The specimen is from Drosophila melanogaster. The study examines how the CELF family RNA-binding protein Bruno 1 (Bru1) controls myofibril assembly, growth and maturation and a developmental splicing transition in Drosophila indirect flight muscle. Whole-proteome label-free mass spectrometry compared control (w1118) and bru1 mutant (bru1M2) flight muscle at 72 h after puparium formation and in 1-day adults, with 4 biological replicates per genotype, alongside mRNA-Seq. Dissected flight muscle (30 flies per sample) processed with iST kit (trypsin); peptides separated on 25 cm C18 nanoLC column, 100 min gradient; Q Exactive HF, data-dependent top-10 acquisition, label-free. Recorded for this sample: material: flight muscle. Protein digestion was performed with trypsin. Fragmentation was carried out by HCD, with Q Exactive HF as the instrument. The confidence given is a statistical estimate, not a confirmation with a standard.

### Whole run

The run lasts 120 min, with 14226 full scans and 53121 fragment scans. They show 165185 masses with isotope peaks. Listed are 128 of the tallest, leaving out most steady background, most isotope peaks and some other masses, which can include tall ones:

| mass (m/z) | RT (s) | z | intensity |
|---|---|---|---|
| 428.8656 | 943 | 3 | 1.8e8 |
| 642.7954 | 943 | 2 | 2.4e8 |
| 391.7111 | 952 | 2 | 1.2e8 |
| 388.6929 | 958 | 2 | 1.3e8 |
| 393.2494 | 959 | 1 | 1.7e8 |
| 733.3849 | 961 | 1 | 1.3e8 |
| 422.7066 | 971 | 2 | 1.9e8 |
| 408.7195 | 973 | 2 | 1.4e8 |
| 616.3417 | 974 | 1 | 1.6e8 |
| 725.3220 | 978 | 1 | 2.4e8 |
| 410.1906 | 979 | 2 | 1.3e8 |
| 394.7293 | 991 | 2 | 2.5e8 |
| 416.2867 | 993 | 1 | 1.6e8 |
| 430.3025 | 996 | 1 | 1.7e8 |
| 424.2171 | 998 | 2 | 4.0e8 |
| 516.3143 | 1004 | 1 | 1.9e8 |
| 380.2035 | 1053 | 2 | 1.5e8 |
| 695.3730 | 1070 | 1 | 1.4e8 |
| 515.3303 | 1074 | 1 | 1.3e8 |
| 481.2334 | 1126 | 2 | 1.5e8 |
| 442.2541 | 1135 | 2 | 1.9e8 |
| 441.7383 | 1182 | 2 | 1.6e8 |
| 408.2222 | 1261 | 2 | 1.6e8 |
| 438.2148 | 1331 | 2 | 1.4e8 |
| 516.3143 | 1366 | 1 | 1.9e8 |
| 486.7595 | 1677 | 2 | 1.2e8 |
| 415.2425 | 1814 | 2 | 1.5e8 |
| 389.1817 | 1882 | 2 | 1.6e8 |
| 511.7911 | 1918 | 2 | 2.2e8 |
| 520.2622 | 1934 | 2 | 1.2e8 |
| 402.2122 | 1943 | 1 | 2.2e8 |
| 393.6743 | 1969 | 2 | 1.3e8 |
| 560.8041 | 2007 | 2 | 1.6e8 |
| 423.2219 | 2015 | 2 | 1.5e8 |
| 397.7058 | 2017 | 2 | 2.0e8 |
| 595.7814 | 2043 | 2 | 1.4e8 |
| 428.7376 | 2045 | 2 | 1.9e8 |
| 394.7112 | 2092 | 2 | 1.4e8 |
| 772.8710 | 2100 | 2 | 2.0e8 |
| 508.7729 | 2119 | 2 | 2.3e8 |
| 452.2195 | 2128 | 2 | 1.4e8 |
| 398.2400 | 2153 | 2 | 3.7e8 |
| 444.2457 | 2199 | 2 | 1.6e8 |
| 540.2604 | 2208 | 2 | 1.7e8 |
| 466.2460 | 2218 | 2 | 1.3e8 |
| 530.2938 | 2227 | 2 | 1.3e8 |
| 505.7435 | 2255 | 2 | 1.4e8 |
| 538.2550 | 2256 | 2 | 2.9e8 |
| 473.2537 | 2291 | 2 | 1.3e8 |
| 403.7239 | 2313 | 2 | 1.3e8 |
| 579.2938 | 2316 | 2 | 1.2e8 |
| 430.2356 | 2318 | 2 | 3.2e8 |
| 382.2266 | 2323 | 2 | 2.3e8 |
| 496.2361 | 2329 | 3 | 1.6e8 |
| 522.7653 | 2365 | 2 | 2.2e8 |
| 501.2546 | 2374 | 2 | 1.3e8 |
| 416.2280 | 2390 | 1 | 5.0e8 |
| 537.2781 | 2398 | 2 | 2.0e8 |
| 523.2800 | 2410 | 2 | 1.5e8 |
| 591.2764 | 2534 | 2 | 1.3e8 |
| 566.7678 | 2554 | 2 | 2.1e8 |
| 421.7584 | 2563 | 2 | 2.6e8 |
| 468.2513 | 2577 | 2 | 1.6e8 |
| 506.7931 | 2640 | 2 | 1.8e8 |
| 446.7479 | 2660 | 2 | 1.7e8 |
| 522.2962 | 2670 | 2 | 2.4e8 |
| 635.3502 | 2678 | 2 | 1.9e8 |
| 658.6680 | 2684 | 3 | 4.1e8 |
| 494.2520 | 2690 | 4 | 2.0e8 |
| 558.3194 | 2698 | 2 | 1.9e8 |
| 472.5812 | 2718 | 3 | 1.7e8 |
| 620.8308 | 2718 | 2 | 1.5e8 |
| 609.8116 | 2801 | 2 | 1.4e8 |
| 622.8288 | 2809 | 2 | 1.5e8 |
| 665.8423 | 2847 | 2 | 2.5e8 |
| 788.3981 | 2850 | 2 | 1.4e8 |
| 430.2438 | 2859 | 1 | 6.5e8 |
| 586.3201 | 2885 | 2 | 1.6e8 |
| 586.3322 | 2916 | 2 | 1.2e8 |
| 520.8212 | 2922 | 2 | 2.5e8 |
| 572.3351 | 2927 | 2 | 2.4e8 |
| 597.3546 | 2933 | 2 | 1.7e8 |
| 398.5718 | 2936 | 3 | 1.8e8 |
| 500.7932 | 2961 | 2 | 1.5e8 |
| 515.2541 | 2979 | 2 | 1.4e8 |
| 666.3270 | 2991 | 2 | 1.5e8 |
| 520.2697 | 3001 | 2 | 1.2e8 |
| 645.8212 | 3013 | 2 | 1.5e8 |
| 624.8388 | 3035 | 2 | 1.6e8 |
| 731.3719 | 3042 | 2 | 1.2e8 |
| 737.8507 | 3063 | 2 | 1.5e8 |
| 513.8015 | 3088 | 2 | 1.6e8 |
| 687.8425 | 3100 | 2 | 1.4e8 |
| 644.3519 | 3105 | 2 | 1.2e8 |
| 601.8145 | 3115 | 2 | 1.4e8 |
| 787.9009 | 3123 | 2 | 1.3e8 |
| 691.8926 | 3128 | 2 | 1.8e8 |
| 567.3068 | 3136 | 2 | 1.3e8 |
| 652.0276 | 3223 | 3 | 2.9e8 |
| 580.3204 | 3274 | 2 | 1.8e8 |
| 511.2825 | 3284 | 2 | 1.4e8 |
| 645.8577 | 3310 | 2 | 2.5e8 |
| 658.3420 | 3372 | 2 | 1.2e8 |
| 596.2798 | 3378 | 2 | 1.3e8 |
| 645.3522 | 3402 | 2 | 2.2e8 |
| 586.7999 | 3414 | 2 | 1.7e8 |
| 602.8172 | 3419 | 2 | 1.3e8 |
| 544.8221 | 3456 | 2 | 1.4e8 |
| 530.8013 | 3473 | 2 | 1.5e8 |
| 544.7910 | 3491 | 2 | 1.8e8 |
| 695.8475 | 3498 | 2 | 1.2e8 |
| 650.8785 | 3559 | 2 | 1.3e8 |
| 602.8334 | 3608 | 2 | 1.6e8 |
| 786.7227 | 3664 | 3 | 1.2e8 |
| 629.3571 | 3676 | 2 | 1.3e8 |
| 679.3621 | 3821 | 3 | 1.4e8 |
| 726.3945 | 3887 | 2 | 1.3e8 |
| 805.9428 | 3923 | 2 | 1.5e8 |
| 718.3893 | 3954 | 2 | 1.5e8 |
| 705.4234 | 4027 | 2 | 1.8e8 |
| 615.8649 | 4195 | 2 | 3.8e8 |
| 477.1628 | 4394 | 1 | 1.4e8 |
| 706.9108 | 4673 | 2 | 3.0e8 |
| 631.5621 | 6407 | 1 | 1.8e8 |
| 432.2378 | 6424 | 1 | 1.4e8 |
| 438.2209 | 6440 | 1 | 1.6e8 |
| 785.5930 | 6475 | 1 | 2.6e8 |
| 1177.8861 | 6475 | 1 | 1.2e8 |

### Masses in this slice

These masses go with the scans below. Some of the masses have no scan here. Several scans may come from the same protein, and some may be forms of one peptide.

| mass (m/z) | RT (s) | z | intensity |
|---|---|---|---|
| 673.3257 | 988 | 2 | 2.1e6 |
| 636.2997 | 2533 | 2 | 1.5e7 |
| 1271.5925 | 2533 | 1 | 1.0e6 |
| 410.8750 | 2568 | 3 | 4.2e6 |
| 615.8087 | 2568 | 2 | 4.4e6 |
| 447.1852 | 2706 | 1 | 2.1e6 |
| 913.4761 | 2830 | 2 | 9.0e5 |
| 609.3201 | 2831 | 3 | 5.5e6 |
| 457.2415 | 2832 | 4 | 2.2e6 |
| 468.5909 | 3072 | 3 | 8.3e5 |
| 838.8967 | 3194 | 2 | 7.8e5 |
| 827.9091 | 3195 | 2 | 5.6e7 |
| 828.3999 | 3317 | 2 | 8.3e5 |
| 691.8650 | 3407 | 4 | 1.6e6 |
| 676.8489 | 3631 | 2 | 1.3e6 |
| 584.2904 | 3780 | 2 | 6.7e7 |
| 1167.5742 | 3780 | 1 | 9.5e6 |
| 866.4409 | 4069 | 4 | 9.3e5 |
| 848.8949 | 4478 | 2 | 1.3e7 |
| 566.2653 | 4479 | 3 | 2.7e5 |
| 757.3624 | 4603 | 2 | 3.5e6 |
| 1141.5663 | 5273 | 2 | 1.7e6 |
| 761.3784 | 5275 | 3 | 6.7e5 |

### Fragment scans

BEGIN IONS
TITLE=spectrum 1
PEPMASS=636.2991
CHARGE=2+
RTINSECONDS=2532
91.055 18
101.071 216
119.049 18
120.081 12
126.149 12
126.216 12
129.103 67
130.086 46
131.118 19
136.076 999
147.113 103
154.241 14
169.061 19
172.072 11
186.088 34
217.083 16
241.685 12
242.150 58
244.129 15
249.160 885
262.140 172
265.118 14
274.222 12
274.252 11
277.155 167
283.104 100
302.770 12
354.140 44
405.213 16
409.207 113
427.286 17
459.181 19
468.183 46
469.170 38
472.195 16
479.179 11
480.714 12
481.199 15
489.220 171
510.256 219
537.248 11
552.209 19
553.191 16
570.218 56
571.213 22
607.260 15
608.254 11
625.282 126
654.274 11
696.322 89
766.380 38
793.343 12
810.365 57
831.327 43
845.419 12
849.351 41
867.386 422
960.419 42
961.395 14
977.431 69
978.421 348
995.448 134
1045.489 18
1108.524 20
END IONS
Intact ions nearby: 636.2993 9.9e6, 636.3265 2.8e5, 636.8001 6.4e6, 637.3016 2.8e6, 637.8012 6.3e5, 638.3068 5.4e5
Peaks accounted for: y1 +K (147.113) | y2 +D (262.140) | y3 +F (409.207) | y4 +T (510.256) | y5 +D (625.282) | y6 +A (696.322) | y7 +N (810.365) | y8 +G (867.386) | y9 +Q (995.448) | y10 +L (1108.524) | b2 +YL (277.155) | b3 +Q (405.213) | y1-H2O (129.103) | y1-NH3 (130.086) | y2-H2O (244.129) | y5-NH3 (608.254) | y7-NH3 (793.343) | y9-H2O (977.431) | y9-NH3 (978.421) | y9-H2O(2+) (489.220) | a2 (249.160) | int(GN) (172.072) | int(QG) (186.088) | int(DT) (217.083) | int(LQ) (242.150) | int(DTFD) (479.179) | immonium Q (101.071) | immonium F (120.081) | immonium Y (136.076)
Possible sequences:
1. YLQGNADTFDK [almost certain]
From: Larval serum protein 1 gamma chain (Lsp1gamma, P11997)

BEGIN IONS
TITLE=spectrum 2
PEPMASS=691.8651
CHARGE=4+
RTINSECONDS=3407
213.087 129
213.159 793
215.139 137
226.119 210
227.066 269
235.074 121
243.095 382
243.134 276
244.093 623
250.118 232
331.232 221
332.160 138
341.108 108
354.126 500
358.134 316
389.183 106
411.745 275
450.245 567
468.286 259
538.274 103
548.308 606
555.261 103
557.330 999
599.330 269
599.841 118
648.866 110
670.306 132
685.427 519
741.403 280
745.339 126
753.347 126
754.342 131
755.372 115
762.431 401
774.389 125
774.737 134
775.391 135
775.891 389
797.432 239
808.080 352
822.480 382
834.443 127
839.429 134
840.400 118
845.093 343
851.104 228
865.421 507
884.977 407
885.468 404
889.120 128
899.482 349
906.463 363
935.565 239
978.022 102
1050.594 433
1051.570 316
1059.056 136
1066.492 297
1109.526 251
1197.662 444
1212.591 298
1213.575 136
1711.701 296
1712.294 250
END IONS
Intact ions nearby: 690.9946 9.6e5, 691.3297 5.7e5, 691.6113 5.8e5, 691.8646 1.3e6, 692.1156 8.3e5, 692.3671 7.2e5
Peaks accounted for: y3 +AIK (331.232) | y5 +PE (557.330) | y6 +K (685.427) | y7 +H (822.480) | y7(2+) (411.745) | y8 +L (935.565) | y8(2+) (468.286) | y9 +D (1050.594) | y10 +F (1197.662) | y10(2+) (599.330) | y11(2+) +V (648.866) | y13(2+) +GQ (741.403) | y15(2+) +AD (834.443) | y16(2+) +T (884.977) | y17(2+) +K(cm) (978.022) | y20(3+) +GFY (774.737) | y23(3+) +LET (889.120) | b2 +VL (213.159) | b14-H2O(2+) (775.391) | int(ADG) (244.093)
Possible sequences:
1. VLETGFYK(cm)TADGQVFDLHKPEAIK [more likely than not]
From: Larval serum protein 1 gamma chain (Lsp1gamma, P11997), if the peptide is right

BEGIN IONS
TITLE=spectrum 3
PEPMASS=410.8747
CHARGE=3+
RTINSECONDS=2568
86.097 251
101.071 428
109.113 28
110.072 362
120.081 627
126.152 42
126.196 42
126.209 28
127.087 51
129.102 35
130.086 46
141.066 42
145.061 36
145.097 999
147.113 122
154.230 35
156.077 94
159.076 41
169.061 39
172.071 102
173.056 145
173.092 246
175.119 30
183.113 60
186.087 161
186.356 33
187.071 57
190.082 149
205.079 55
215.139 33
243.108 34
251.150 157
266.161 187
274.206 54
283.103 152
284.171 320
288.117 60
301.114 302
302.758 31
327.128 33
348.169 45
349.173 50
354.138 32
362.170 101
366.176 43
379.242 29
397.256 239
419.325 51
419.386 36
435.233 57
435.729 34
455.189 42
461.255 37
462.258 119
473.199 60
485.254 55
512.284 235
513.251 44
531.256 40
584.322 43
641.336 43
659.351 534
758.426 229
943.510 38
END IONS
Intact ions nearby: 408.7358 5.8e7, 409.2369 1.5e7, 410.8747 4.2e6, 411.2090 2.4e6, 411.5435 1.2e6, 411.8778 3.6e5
Peaks accounted for: y1 +K (147.113) | y2 +H (284.171) | y3 +L (397.256) | y4 +D (512.284) | y5 +F (659.351) | y6 +V (758.426) | b2 +TA (173.092) | b3 +D (288.117) | b5 +GQ (473.199) | y1-H2O (129.102) | y1-NH3 (130.086) | y2-H2O (266.161) | y5-H2O (641.336) | y7-NH3(2+) (435.233) | b4-H2O (327.128) | b5-H2O (455.189) | a2 (145.097) | int(DG-CO) (145.061) | int(AD-CO) (159.076) | int(DG) (173.056) | int(GQ) (186.087) | int(AD) (187.071) | int(LH) (251.150) | int(DGQ) (301.114) | int(VFD) (362.170) | int(DLH) (366.176) | immonium L/I (86.097) | immonium Q (101.071) | immonium H (110.072) | immonium F (120.081)
Possible sequences:
1. TADGQVFDLHK [almost certain]
From: Larval serum protein 1 gamma chain (Lsp1gamma, P11997)

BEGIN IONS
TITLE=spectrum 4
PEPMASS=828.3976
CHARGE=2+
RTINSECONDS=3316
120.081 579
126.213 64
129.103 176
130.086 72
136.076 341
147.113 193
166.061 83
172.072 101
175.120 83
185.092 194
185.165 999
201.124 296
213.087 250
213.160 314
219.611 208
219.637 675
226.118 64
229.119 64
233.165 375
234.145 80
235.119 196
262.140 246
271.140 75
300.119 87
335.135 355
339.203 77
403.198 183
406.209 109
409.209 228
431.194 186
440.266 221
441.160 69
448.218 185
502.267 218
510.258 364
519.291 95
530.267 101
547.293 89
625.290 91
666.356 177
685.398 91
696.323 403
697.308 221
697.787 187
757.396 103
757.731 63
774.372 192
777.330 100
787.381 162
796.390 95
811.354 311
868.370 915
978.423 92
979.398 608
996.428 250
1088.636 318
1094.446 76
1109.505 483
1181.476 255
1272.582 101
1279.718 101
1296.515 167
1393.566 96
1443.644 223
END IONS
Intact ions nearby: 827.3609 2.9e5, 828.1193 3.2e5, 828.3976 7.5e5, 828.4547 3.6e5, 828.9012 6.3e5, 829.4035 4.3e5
Against scan 1, the neutral mass is about 384.20 Da heavier. Recurring here: that scan's y1, y2, y3, y4, y5 and y6.
Peaks accounted for: y1 +K (147.113) | y2 +D (262.140) | y3 +F (409.209) | y4 +T (510.258) | y5 +D (625.290) | y6 +A (696.323) | y7 +N(deam) (811.354) | y8 +G (868.370) | y9 +Q (996.428) | y10 +L (1109.505) | y11 +Y (1272.582) | y13 +GN (1443.644) | b2 +IV (213.160) | b5 +GNY (547.293) | y1-H2O (129.103) | y1-NH3 (130.086) | y9-H2O (978.423) | y9-NH3 (979.398) | b5-NH3 (530.267) | a2 (185.165) | a5 (519.291) | int(GN) (172.072) | int(VGN) (271.140) | int(GNY) (335.135) | int(GNYL) (448.218) | immonium F (120.081) | immonium Y (136.076)
Possible sequences:
1. IVGNYLQGN(deam)ADTFDK [almost certain]
From: Larval serum protein 1 gamma chain (Lsp1gamma, P11997)

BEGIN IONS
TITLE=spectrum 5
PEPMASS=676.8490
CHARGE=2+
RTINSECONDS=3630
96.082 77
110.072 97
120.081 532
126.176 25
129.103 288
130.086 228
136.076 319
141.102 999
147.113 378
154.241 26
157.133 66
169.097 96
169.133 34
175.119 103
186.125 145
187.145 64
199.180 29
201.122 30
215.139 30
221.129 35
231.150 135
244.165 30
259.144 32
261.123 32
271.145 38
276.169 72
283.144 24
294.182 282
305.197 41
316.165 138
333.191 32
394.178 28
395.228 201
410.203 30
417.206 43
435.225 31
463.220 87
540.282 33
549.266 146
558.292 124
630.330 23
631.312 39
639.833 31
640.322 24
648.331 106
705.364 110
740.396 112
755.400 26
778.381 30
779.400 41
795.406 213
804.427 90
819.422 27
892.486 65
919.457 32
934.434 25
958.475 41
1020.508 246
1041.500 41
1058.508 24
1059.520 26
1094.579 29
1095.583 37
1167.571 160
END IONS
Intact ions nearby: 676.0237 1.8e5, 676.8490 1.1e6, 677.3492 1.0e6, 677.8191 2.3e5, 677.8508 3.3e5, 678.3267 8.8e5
Peaks accounted for: y1 +K (147.113) | y2 +F (294.182) | y3 +T (395.228) | y4 +Y (558.292) | y5 +F (705.364) | y6 +V (804.427) | y7 +D (919.457) | y8 +T (1020.508) | y9 +F (1167.571) | b2 +K(cam)F (333.191) | b4 +TD (549.266) | b5 +V (648.331) | b6 +F (795.406) | b7 +Y (958.475) | b8 +T (1059.520) | y1-H2O (129.103) | y1-NH3 (130.086) | y2-H2O (276.169) | y4-H2O (540.282) | b2-NH3 (316.165) | b3-NH3 (417.206) | b5-H2O (630.330) | b5-NH3 (631.312) | b6-NH3 (778.381) | b8-H2O (1041.500) | a2 (305.197) | int(FTDV) (463.220) | immonium F (120.081) | immonium Y (136.076)
Possible sequences:
1. K(cam)FTDVFYTFK [more likely than not]
2. (cam)-KFTDVFYTFK [less likely]
The doubt is over which residue is modified.
From: Larval serum protein 1 gamma chain (Lsp1gamma, P11997)

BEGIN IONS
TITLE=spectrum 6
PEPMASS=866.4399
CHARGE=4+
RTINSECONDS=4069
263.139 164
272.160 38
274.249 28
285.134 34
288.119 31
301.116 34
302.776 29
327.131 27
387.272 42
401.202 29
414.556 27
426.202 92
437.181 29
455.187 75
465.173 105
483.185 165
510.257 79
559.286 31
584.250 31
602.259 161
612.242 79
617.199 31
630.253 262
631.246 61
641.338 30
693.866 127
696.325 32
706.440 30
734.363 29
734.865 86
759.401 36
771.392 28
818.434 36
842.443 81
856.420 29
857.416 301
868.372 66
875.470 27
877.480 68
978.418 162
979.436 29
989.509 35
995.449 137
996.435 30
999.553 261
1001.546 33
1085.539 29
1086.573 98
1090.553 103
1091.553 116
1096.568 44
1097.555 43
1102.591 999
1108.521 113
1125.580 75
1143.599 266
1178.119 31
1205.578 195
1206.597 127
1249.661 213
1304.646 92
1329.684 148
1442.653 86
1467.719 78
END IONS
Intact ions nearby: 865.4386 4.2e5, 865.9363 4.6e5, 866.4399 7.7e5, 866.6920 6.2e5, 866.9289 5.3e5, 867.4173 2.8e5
Peaks accounted for: y4 (510.257) | y6 +AD (696.325) | y9 +QGN (995.449) | y10 +L (1108.521) | y13 +GNY (1442.653) | y29(3+) (1097.555) | b3 +TAD (288.119) | b17(3+) (641.338) | b20(2+) +VGN (1096.568) | b21(2+) +Y (1178.119) | y9-NH3 (978.418) | y22-H2O(2+) (1249.661) | b4-H2O (327.131) | b5-H2O (455.187)
Possible sequences:
1. TADGQVFDLHK(cm)PEAIKIVGNYLQGNADTFDK [less likely]
2. TADGQVFDLHKPEAIK(cm)IVGNYLQGNADTFDK [less likely]
The doubt is over which residue is modified.
From: Larval serum protein 1 gamma chain (Lsp1gamma, P11997), if the peptide is right

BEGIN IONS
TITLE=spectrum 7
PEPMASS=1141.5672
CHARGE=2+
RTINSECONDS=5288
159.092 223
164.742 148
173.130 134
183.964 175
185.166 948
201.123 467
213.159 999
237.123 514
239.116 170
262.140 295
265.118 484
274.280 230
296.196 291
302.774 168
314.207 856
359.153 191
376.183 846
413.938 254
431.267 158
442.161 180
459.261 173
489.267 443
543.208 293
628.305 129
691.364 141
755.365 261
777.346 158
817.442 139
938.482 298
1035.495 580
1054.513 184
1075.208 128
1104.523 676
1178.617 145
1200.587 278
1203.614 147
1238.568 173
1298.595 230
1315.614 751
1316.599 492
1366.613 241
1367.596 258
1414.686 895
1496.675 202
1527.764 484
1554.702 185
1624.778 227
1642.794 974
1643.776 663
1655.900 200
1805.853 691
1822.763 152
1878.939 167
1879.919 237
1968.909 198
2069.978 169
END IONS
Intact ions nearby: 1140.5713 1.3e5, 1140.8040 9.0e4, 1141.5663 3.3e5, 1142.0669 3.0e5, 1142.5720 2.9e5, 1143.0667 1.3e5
Peaks accounted for: y2 +DK (262.140) | y3 +N (376.183) | y4 +L (489.267) | y7 +TNL (817.442) | y10 +FDV (1178.617) | y11 +D(na) (1315.614) | y12 +V (1414.686) | y13 +I (1527.764) | y14 +D (1642.794) | y15 +Y (1805.853) | y16 +Y (1968.909) | y17 +T (2069.978) | y17(2+) (1035.495) | b2 +LV (213.159) | b3 +T (314.207) | b6 +YYD (755.365) | b9 +IVD(na) (1104.523) | b11 +FD (1366.613) | y3-NH3 (359.153) | y11-NH3 (1298.595) | y14-H2O (1624.778) | b3-H2O (296.196) | b4-H2O (459.261) | a2 (185.166) | int(VT-CO) (173.130) | int(VT) (201.123) | int(TY-CO) (237.123) | int(TY) (265.118) | int(YYD) (442.161) | int(TYYD) (543.208)
Possible sequences:
1. LVTYYDIVDFDVTNLLNDK with a sodium ion in place of a proton (+21.982 Da); the site is not settled [highly likely]
From: Larval serum protein 1 gamma chain (Lsp1gamma, P11997)

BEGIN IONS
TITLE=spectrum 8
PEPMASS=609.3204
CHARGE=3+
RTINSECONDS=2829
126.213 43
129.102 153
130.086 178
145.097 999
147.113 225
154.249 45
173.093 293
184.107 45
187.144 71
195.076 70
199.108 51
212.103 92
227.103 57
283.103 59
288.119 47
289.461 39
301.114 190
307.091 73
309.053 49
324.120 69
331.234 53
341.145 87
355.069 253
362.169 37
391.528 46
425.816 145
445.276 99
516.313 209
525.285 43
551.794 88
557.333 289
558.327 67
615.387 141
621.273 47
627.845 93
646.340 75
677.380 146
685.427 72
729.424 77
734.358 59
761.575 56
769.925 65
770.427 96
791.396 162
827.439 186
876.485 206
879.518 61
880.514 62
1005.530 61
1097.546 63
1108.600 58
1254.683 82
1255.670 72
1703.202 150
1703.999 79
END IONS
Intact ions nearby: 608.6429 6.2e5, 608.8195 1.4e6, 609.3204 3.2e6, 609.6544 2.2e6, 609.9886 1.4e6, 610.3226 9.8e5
Relative to scan 3, the neutral mass is about 595.34 Da heavier. Shared peaks include scan 3's b2, b3 and y1. Moved by the same mass: that scan's y2 to 879.518 (y7 here), y5 to 1254.683 (y10 here).
Peaks accounted for: y1 +K (147.113) | y3 +AI (331.234) | y5 +PE (557.333) | y6 +K (685.427) | y7 +H(cam) (879.518) | y10 +FDL (1254.683) | y10(2+) (627.845) | y11(2+) +V (677.380) | y13(2+) +GQ (769.925) | y14(2+) +D (827.439) | b2 +TA (173.093) | b3 +D (288.119) | y1-H2O (129.102) | y1-NH3 (130.086) | a2 (145.097) | int(PE-CO) (199.108) | int(PE) (227.103) | int(DGQ) (301.114) | int(VFD) (362.169) | y13(2+) isotope (770.427) | y7 isotope (880.514)
Possible sequences:
1. TADGQVFDLH(cam)KPEAIK [more likely than not]
2. TADGQVFDLHK(cam)PEAIK [less likely]
The doubt is over which residue is modified.
From: Larval serum protein 1 gamma chain (Lsp1gamma, P11997), if the peptide is right

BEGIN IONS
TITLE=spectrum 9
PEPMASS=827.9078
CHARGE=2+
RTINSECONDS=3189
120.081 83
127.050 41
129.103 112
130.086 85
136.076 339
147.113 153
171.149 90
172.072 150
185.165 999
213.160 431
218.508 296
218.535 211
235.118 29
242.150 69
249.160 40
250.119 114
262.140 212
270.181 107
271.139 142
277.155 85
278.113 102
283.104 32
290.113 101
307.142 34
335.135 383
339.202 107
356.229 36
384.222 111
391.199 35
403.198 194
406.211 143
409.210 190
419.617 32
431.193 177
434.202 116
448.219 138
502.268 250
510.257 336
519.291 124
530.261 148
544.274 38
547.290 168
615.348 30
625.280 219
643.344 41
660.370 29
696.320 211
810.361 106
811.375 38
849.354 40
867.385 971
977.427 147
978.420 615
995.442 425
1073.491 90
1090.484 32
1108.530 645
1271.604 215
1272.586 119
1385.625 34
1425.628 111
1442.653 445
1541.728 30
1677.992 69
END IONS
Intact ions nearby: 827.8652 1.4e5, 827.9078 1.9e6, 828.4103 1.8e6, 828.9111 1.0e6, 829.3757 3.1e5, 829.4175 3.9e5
Against scan 4, this peptide measures about 0.98 Da lighter. Recurring here: that scan's b2, b5, y1, y2, y3, y4, y5 and y6. Shifted by that mass: scan 4's y7 to 810.361, y8 to 867.385, y9 to 995.442, y10 to 1108.530, y11 to 1271.604.
Peaks accounted for: y1 +K (147.113) | y2 +D (262.140) | y3 +F (409.210) | y4 +T (510.257) | y5 +D (625.280) | y6 +A (696.320) | y7 +N (810.361) | y8 +G (867.385) | y8(2+) (434.202) | y9 +Q (995.442) | y10 +L (1108.530) | y11 +Y (1271.604) | y12 +N (1385.625) | y13 +G (1442.653) | y14 +V (1541.728) | b2 +IV (213.160) | b3 +G (270.181) | b4 +N (384.222) | b5 +Y (547.290) | b6 +L (660.370) | y1-H2O (129.103) | y1-NH3 (130.086) | y3-H2O (391.199) | y9-H2O (977.427) | y9-NH3 (978.420) | y13-NH3 (1425.628) | b5-NH3 (530.261) | b6-NH3 (643.344) | a2 (185.165) | a4 (356.229) | a5 (519.291) | int(GN) (172.072) | int(LQ) (242.150) | int(YL-CO) (249.160) | int(NY-CO) (250.119) | int(VGN) (271.139) | int(YL) (277.155) | int(NY) (278.113) | int(GNY) (335.135) | int(GNYL) (448.219) | immonium F (120.081) | immonium Y (136.076)
Possible sequences:
1. IVGNYLQGNADTFDK [almost certain]
From: Larval serum protein 1 gamma chain (Lsp1gamma, P11997)

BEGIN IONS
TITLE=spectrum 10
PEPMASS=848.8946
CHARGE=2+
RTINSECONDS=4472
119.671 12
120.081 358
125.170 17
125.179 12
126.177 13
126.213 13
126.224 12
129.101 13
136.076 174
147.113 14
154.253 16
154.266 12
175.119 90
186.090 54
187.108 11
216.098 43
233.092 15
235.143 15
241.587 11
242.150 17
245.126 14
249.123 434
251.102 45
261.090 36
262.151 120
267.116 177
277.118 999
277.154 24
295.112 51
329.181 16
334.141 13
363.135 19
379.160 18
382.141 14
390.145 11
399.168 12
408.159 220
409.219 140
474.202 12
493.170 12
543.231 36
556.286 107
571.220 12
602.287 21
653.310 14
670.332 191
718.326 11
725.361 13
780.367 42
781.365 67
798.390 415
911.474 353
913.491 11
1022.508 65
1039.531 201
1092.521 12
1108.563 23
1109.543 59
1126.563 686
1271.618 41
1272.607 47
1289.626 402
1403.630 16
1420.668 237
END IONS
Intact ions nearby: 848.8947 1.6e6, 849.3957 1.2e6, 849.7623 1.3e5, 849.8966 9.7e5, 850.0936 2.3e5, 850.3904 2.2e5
Peaks accounted for: y1 +R (175.119) | y2 +S (262.151) | y3 +F (409.219) | y4 +F (556.286) | y5 +N (670.332) | y6 +Q (798.390) | y7 +I (911.474) | y8 +Q (1039.531) | y9 +S (1126.563) | y10 +Y (1289.626) | y11 +M (1420.668) | b2 +FE (277.118) | b3 +M (408.159) | b4 +Y (571.220) | y2-NH3 (245.126) | y5-NH3 (653.310) | y6-NH3 (781.365) | y8-NH3 (1022.508) | y9-NH3 (1109.543) | y10-H2O (1271.618) | y10-NH3 (1272.607) | y11-NH3 (1403.630) | b3-H2O (390.145) | a2 (249.123) | int(SQ) (216.098) | int(YS-H2O) (233.092) | int(QI) (242.150) | int(YS) (251.102) | int(EM) (261.090) | int(MY-CO) (267.116) | int(MY) (295.112) | int(SQI) (329.181) | int(YSQ) (379.160) | int(MYS) (382.141) | immonium F (120.081) | immonium Y (136.076)
Possible sequences:
1. FEMYSQIQNFFSR [almost certain]
From: Larval serum protein 1 gamma chain (Lsp1gamma, P11997)

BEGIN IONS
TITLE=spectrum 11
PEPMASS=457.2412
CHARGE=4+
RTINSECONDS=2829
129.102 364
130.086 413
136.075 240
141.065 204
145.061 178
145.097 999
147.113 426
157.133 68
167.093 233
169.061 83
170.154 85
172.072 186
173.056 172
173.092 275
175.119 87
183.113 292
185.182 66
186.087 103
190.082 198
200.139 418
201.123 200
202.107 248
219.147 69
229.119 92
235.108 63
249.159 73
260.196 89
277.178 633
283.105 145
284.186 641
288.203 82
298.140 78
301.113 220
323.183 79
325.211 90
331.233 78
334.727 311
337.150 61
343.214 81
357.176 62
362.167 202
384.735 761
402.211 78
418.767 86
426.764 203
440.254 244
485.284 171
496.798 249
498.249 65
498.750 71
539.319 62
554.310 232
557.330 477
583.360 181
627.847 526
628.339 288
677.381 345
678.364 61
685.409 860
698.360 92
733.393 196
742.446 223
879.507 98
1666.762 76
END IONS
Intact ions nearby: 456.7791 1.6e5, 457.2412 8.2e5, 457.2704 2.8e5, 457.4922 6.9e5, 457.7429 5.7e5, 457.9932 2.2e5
Relative to scan 3, the neutral mass is about 595.33 Da heavier. Recurring here: that scan's b2 and y1. Moved by the same mass: scan 3's y2 to 879.507 (y7 here).
Peaks accounted for: y1 +K (147.113) | y2 +I (260.196) | y3 +A (331.233) | y5 +PE (557.330) | y6 +K(cam) (742.446) | y7 +H (879.507) | y7(2+) (440.254) | y8(2+) +L (496.798) | y9(2+) +D (554.310) | y10(2+) +F (627.847) | y11(2+) +V (677.381) | b2 +TA (173.092) | y1-H2O (129.102) | y1-NH3 (130.086) | y5-H2O (539.319) | a2 (145.097) | int(PEA) (298.140) | int(DGQ) (301.113)
Possible sequences:
1. TADGQVFDLHK(cam)PEAIK [more likely than not]
From: Larval serum protein 1 gamma chain (Lsp1gamma, P11997), if the peptide is right

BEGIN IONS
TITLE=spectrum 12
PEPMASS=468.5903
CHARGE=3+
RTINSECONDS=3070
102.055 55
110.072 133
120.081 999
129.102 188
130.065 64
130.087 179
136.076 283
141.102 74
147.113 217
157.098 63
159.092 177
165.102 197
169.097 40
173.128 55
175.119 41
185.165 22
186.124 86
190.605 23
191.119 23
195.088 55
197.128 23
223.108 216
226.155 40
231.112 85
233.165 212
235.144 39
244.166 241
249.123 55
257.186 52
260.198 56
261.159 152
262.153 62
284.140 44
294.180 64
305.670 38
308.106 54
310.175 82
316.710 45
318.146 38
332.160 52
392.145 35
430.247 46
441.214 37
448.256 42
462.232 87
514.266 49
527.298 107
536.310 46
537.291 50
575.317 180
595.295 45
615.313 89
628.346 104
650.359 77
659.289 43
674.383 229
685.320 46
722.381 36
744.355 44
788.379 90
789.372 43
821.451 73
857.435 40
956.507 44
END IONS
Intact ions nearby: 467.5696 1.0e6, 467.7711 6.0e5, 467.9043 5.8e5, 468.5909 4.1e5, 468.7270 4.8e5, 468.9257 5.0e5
Peaks accounted for: y1 +K (147.113) | y2 +Y (310.175) | y4 +GF (514.266) | y5 +T (615.313) | y6 +E (744.355) | y7 +L (857.435) | y8 +V (956.507) | b1 +(cam)-V (157.098) | b3 +YK (448.256) | y1-NH3 (130.087) | y4-NH3(2+) (249.123) | b3-H2O (430.247) | a1 (129.102) | immonium E (102.055) | immonium F (120.081) | immonium Y (136.076)
Possible sequences:
1. (cam)-VYKVLETGFYK [about even]
2. VYK(cam)VLETGFYK [less likely]
The doubt is over which residue is modified.
From: Larval serum protein 1 gamma chain (Lsp1gamma, P11997), if the peptide is right

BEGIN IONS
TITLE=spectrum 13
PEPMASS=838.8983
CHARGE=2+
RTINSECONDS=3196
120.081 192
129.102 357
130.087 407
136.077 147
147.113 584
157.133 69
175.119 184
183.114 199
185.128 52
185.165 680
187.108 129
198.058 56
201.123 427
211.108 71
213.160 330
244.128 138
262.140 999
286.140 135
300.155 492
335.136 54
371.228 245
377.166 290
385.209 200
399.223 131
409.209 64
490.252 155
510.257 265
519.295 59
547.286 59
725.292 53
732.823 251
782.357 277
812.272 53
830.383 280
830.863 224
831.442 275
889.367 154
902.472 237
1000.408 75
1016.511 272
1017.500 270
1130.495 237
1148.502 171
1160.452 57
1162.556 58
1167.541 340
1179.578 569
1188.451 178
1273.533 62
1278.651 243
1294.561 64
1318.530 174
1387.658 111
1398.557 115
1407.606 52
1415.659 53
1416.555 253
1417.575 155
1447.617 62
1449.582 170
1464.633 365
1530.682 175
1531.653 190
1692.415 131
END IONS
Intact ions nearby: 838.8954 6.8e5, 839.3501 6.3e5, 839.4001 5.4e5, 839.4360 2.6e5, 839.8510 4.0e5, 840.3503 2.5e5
Against scan 9, the neutral mass is about 21.98 Da heavier. The peaks in common include scan 9's b2, b5, y1, y2, y3 and y4. Shifted by that mass: scan 9's y8 to 889.367, y12 to 1407.606, y13 to 1464.633.
Peaks accounted for: y1 +K (147.113) | y2 +D (262.140) | y3 +F (409.209) | y4 +T (510.257) | y8 (889.367) | y12 (1407.606) | y13 +G (1464.633) | y13(2+) (732.823) | y14(2+) +V (782.357) | b2 +IV (213.160) | b5 +GNY (547.286) | b11 (1167.541) | b13 +TF (1415.659) | b14 +D (1530.682) | y1-H2O (129.102) | y1-NH3 (130.087) | y2-H2O (244.128) | y9-NH3 (1000.408) | y13-NH3 (1447.617) | a2 (185.165) | a5 (519.295) | a13 (1387.658) | p-NH3(2+) (830.383) | int(GNY) (335.136) | immonium F (120.081) | immonium Y (136.077)
Possible sequences:
1. IVGNYLQGNADTFDK with a sodium ion in place of a proton (+21.982 Da) (unlocalised) [highly likely]
From: Larval serum protein 1 gamma chain (Lsp1gamma, P11997)

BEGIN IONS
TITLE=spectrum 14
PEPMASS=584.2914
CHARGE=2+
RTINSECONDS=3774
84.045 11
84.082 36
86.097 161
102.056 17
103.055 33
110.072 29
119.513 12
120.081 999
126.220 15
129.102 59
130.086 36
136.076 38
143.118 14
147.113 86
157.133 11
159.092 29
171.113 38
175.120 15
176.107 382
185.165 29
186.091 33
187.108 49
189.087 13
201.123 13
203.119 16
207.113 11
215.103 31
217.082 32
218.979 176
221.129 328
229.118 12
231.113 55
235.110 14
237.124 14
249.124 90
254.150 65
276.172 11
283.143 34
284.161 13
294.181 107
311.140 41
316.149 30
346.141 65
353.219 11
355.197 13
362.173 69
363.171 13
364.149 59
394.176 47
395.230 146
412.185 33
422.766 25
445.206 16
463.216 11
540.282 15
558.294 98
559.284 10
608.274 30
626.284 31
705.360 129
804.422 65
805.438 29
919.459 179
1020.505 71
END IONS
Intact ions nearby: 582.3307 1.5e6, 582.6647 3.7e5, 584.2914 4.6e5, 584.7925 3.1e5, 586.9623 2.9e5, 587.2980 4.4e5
Peaks accounted for: y1 +K (147.113) | y2 +F (294.181) | y3 +T (395.230) | y4 +Y (558.294) | y5 +F (705.360) | y6 +V (804.422) | y7 +D (919.459) | y8 +T (1020.505) | b2 +FT (249.124) | b3 +D (364.149) | b4 +V (463.216) | y1-H2O (129.102) | y1-NH3 (130.086) | y2-H2O (276.172) | y4-H2O (540.282) | b2-H2O (231.113) | b3-H2O (346.141) | b4-H2O (445.206) | a2 (221.129) | int(DV-CO) (187.108) | int(TD-CO) (189.087) | int(DV) (215.103) | int(TD) (217.082) | int(FY-CO) (283.143) | int(FY) (311.140) | int(TDV) (316.149) | int(DVF) (362.173) | int(FYT-H2O) (394.176) | int(FYT) (412.185) | immonium K-NH3 (84.082) | immonium F (120.081) | immonium Y (136.076)
Possible sequences:
1. FTDVFYTFK [almost certain]
From: Larval serum protein 1 gamma chain (Lsp1gamma, P11997)

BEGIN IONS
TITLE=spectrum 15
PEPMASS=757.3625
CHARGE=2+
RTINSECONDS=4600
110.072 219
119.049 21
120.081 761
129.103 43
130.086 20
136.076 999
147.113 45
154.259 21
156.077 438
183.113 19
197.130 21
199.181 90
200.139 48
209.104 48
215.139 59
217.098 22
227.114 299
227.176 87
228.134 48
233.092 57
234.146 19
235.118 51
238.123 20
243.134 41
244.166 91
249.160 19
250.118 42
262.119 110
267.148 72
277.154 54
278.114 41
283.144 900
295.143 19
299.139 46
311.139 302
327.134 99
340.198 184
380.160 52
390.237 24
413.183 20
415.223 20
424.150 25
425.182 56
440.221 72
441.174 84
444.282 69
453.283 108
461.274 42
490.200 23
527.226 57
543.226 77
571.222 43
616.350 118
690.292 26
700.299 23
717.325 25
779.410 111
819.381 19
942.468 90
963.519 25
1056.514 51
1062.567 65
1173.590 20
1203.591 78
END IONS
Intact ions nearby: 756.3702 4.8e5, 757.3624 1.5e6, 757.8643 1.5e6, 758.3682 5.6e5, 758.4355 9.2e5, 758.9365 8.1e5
Peaks accounted for: y1 +H (156.077) | y2 +A (227.114) | y3 +L (340.198) | y4 +L (453.283) | y5 +Y (616.350) | y6 +Y (779.410) | y7 +Y (942.468) | y8 +N (1056.514) | y9 +F (1203.591) | b2 +YF (311.139) | y2-H2O (209.104) | a2 (283.144) | int(LL-CO) (199.181) | int(LL) (227.176) | int(YL-CO) (249.160) | int(NY-CO) (250.118) | int(FN) (262.119) | int(FF-CO) (267.148) | int(YL) (277.154) | int(NY) (278.114) | int(FF) (295.143) | int(YY-CO) (299.139) | int(YY) (327.134) | int(YLL) (390.237) | int(FNY) (425.182) | int(YYL) (440.221) | int(NYY) (441.174) | int(YLLA) (461.274) | int(YYY) (490.200) | immonium H (110.072) | immonium F (120.081) | immonium Y (136.076)
Possible sequences:
1. YFFNYYYLLAH [almost certain]
From: Larval serum protein 1 gamma chain (Lsp1gamma, P11997)

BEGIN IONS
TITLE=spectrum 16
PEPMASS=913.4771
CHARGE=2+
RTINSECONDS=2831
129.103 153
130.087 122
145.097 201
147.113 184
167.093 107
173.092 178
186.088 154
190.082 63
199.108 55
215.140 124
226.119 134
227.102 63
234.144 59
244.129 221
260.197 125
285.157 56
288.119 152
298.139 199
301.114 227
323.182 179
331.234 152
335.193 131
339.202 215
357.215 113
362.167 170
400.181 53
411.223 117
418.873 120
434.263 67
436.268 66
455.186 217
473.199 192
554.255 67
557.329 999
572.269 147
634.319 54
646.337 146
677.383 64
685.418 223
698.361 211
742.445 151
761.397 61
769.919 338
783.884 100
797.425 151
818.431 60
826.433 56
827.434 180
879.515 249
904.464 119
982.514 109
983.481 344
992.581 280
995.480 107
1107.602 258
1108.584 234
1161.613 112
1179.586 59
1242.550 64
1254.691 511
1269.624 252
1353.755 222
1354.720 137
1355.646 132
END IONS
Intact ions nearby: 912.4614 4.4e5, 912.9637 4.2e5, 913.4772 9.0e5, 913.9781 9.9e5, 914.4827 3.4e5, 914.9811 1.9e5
Relative to scan 3, this peptide measures about 595.34 Da heavier. Recurring here: that scan's b2, b3, b5 and y1. Moved by the same mass: that scan's y2 to 879.515 (y7 here), y3 to 992.581 (y8 here), y5 to 1254.691 (y10 here), y6 to 1353.755 (y11 here).
Peaks accounted for: y1 +K (147.113) | y2 +I (260.197) | y3 +A (331.234) | y5 +PE (557.329) | y6 +K(cam) (742.445) | y7 +H (879.515) | y8 +L (992.581) | y10 +FD (1254.691) | y11 +V (1353.755) | y11(2+) (677.383) | y13(2+) +GQ (769.919) | y14(2+) +D (827.434) | b2 +TA (173.092) | b3 +D (288.119) | b5 +GQ (473.199) | b6 +V (572.269) | b11 (1269.624) | b14(2+) +PEA (783.884) | y1-H2O (129.103) | y1-NH3 (130.087) | y14-H2O(2+) (818.431) | b5-H2O (455.186) | b6-H2O (554.255) | a2 (145.097) | p-H2O(2+) (904.464) | int(GQ) (186.088) | int(PE-CO) (199.108) | int(PE) (227.102) | int(GQV) (285.157) | int(PEA) (298.139) | int(DGQ) (301.114) | int(HK(cam)) (323.182) | int(DGQV) (400.181) | int(PEAI) (411.223) | int(LHK(cam)) (436.268)
Possible sequences:
1. TADGQVFDLHK(cam)PEAIK [more likely than not]
2. TADGQVFDLH(cam)KPEAIK [less likely]
The doubt is over which residue is modified.
From: Larval serum protein 1 gamma chain (Lsp1gamma, P11997), if the peptide is right

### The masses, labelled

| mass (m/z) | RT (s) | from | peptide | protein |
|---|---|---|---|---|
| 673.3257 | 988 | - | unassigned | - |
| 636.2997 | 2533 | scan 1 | YLQGNADTFDK | Lsp1gamma |
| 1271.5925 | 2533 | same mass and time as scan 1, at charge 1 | YLQGNADTFDK | Lsp1gamma |
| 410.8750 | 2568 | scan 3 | TADGQVFDLHK | Lsp1gamma |
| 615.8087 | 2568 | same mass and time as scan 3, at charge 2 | TADGQVFDLHK | Lsp1gamma |
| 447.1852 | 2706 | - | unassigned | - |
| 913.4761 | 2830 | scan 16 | TADGQVFDLHK(cam)PEAIK (uncertain) | Lsp1gamma, if the peptide is right |
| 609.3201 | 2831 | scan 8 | TADGQVFDLH(cam)KPEAIK (uncertain) | Lsp1gamma, if the peptide is right |
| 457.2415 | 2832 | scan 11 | TADGQVFDLHK(cam)PEAIK (uncertain) | Lsp1gamma, if the peptide is right |
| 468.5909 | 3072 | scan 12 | (cam)-VYKVLETGFYK (only a guess) | Lsp1gamma, if the peptide is right |
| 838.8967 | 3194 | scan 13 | IVGNYLQGNADTFDK plus a sodium ion in place of a proton (+21.982 Da), site not determined | Lsp1gamma |
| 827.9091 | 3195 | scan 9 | IVGNYLQGNADTFDK | Lsp1gamma |
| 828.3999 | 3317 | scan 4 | IVGNYLQGN(deam)ADTFDK | Lsp1gamma |
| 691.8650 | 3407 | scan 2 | VLETGFYK(cm)TADGQVFDLHKPEAIK (uncertain) | Lsp1gamma, if the peptide is right |
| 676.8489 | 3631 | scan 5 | K(cam)FTDVFYTFK (site uncertain) | Lsp1gamma |
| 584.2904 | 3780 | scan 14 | FTDVFYTFK | Lsp1gamma |
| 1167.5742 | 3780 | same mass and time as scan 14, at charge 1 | FTDVFYTFK | Lsp1gamma |
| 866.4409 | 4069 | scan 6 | TADGQVFDLHK(cm)PEAIKIVGNYLQGNADTFDK (only a guess) | Lsp1gamma, if the peptide is right |
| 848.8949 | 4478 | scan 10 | FEMYSQIQNFFSR | Lsp1gamma |
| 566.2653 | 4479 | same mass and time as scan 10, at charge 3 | FEMYSQIQNFFSR | Lsp1gamma |
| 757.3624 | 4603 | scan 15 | YFFNYYYLLAH | Lsp1gamma |
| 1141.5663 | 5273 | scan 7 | LVTYYDIVDFDVTNLLNDK plus a sodium ion in place of a proton (+21.982 Da), site not determined | Lsp1gamma |
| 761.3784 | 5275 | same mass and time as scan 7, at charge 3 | LVTYYDIVDFDVTNLLNDK and a sodium ion in place of a proton (+21.982 Da), position not fixed by the fragments | Lsp1gamma |

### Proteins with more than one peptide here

- Scans 1, 3, 4, 5, 7, 9, 10, 13, 14 and 15: 8 peptides of Larval serum protein 1 gamma chain (Lsp1gamma, P11997). These scans cover residues 384-396, 408-418, 424-449, 485-494 and 520-538 of its 772 residues. Scans 2, 6, 8, 11, 12 and 16 may belong here too.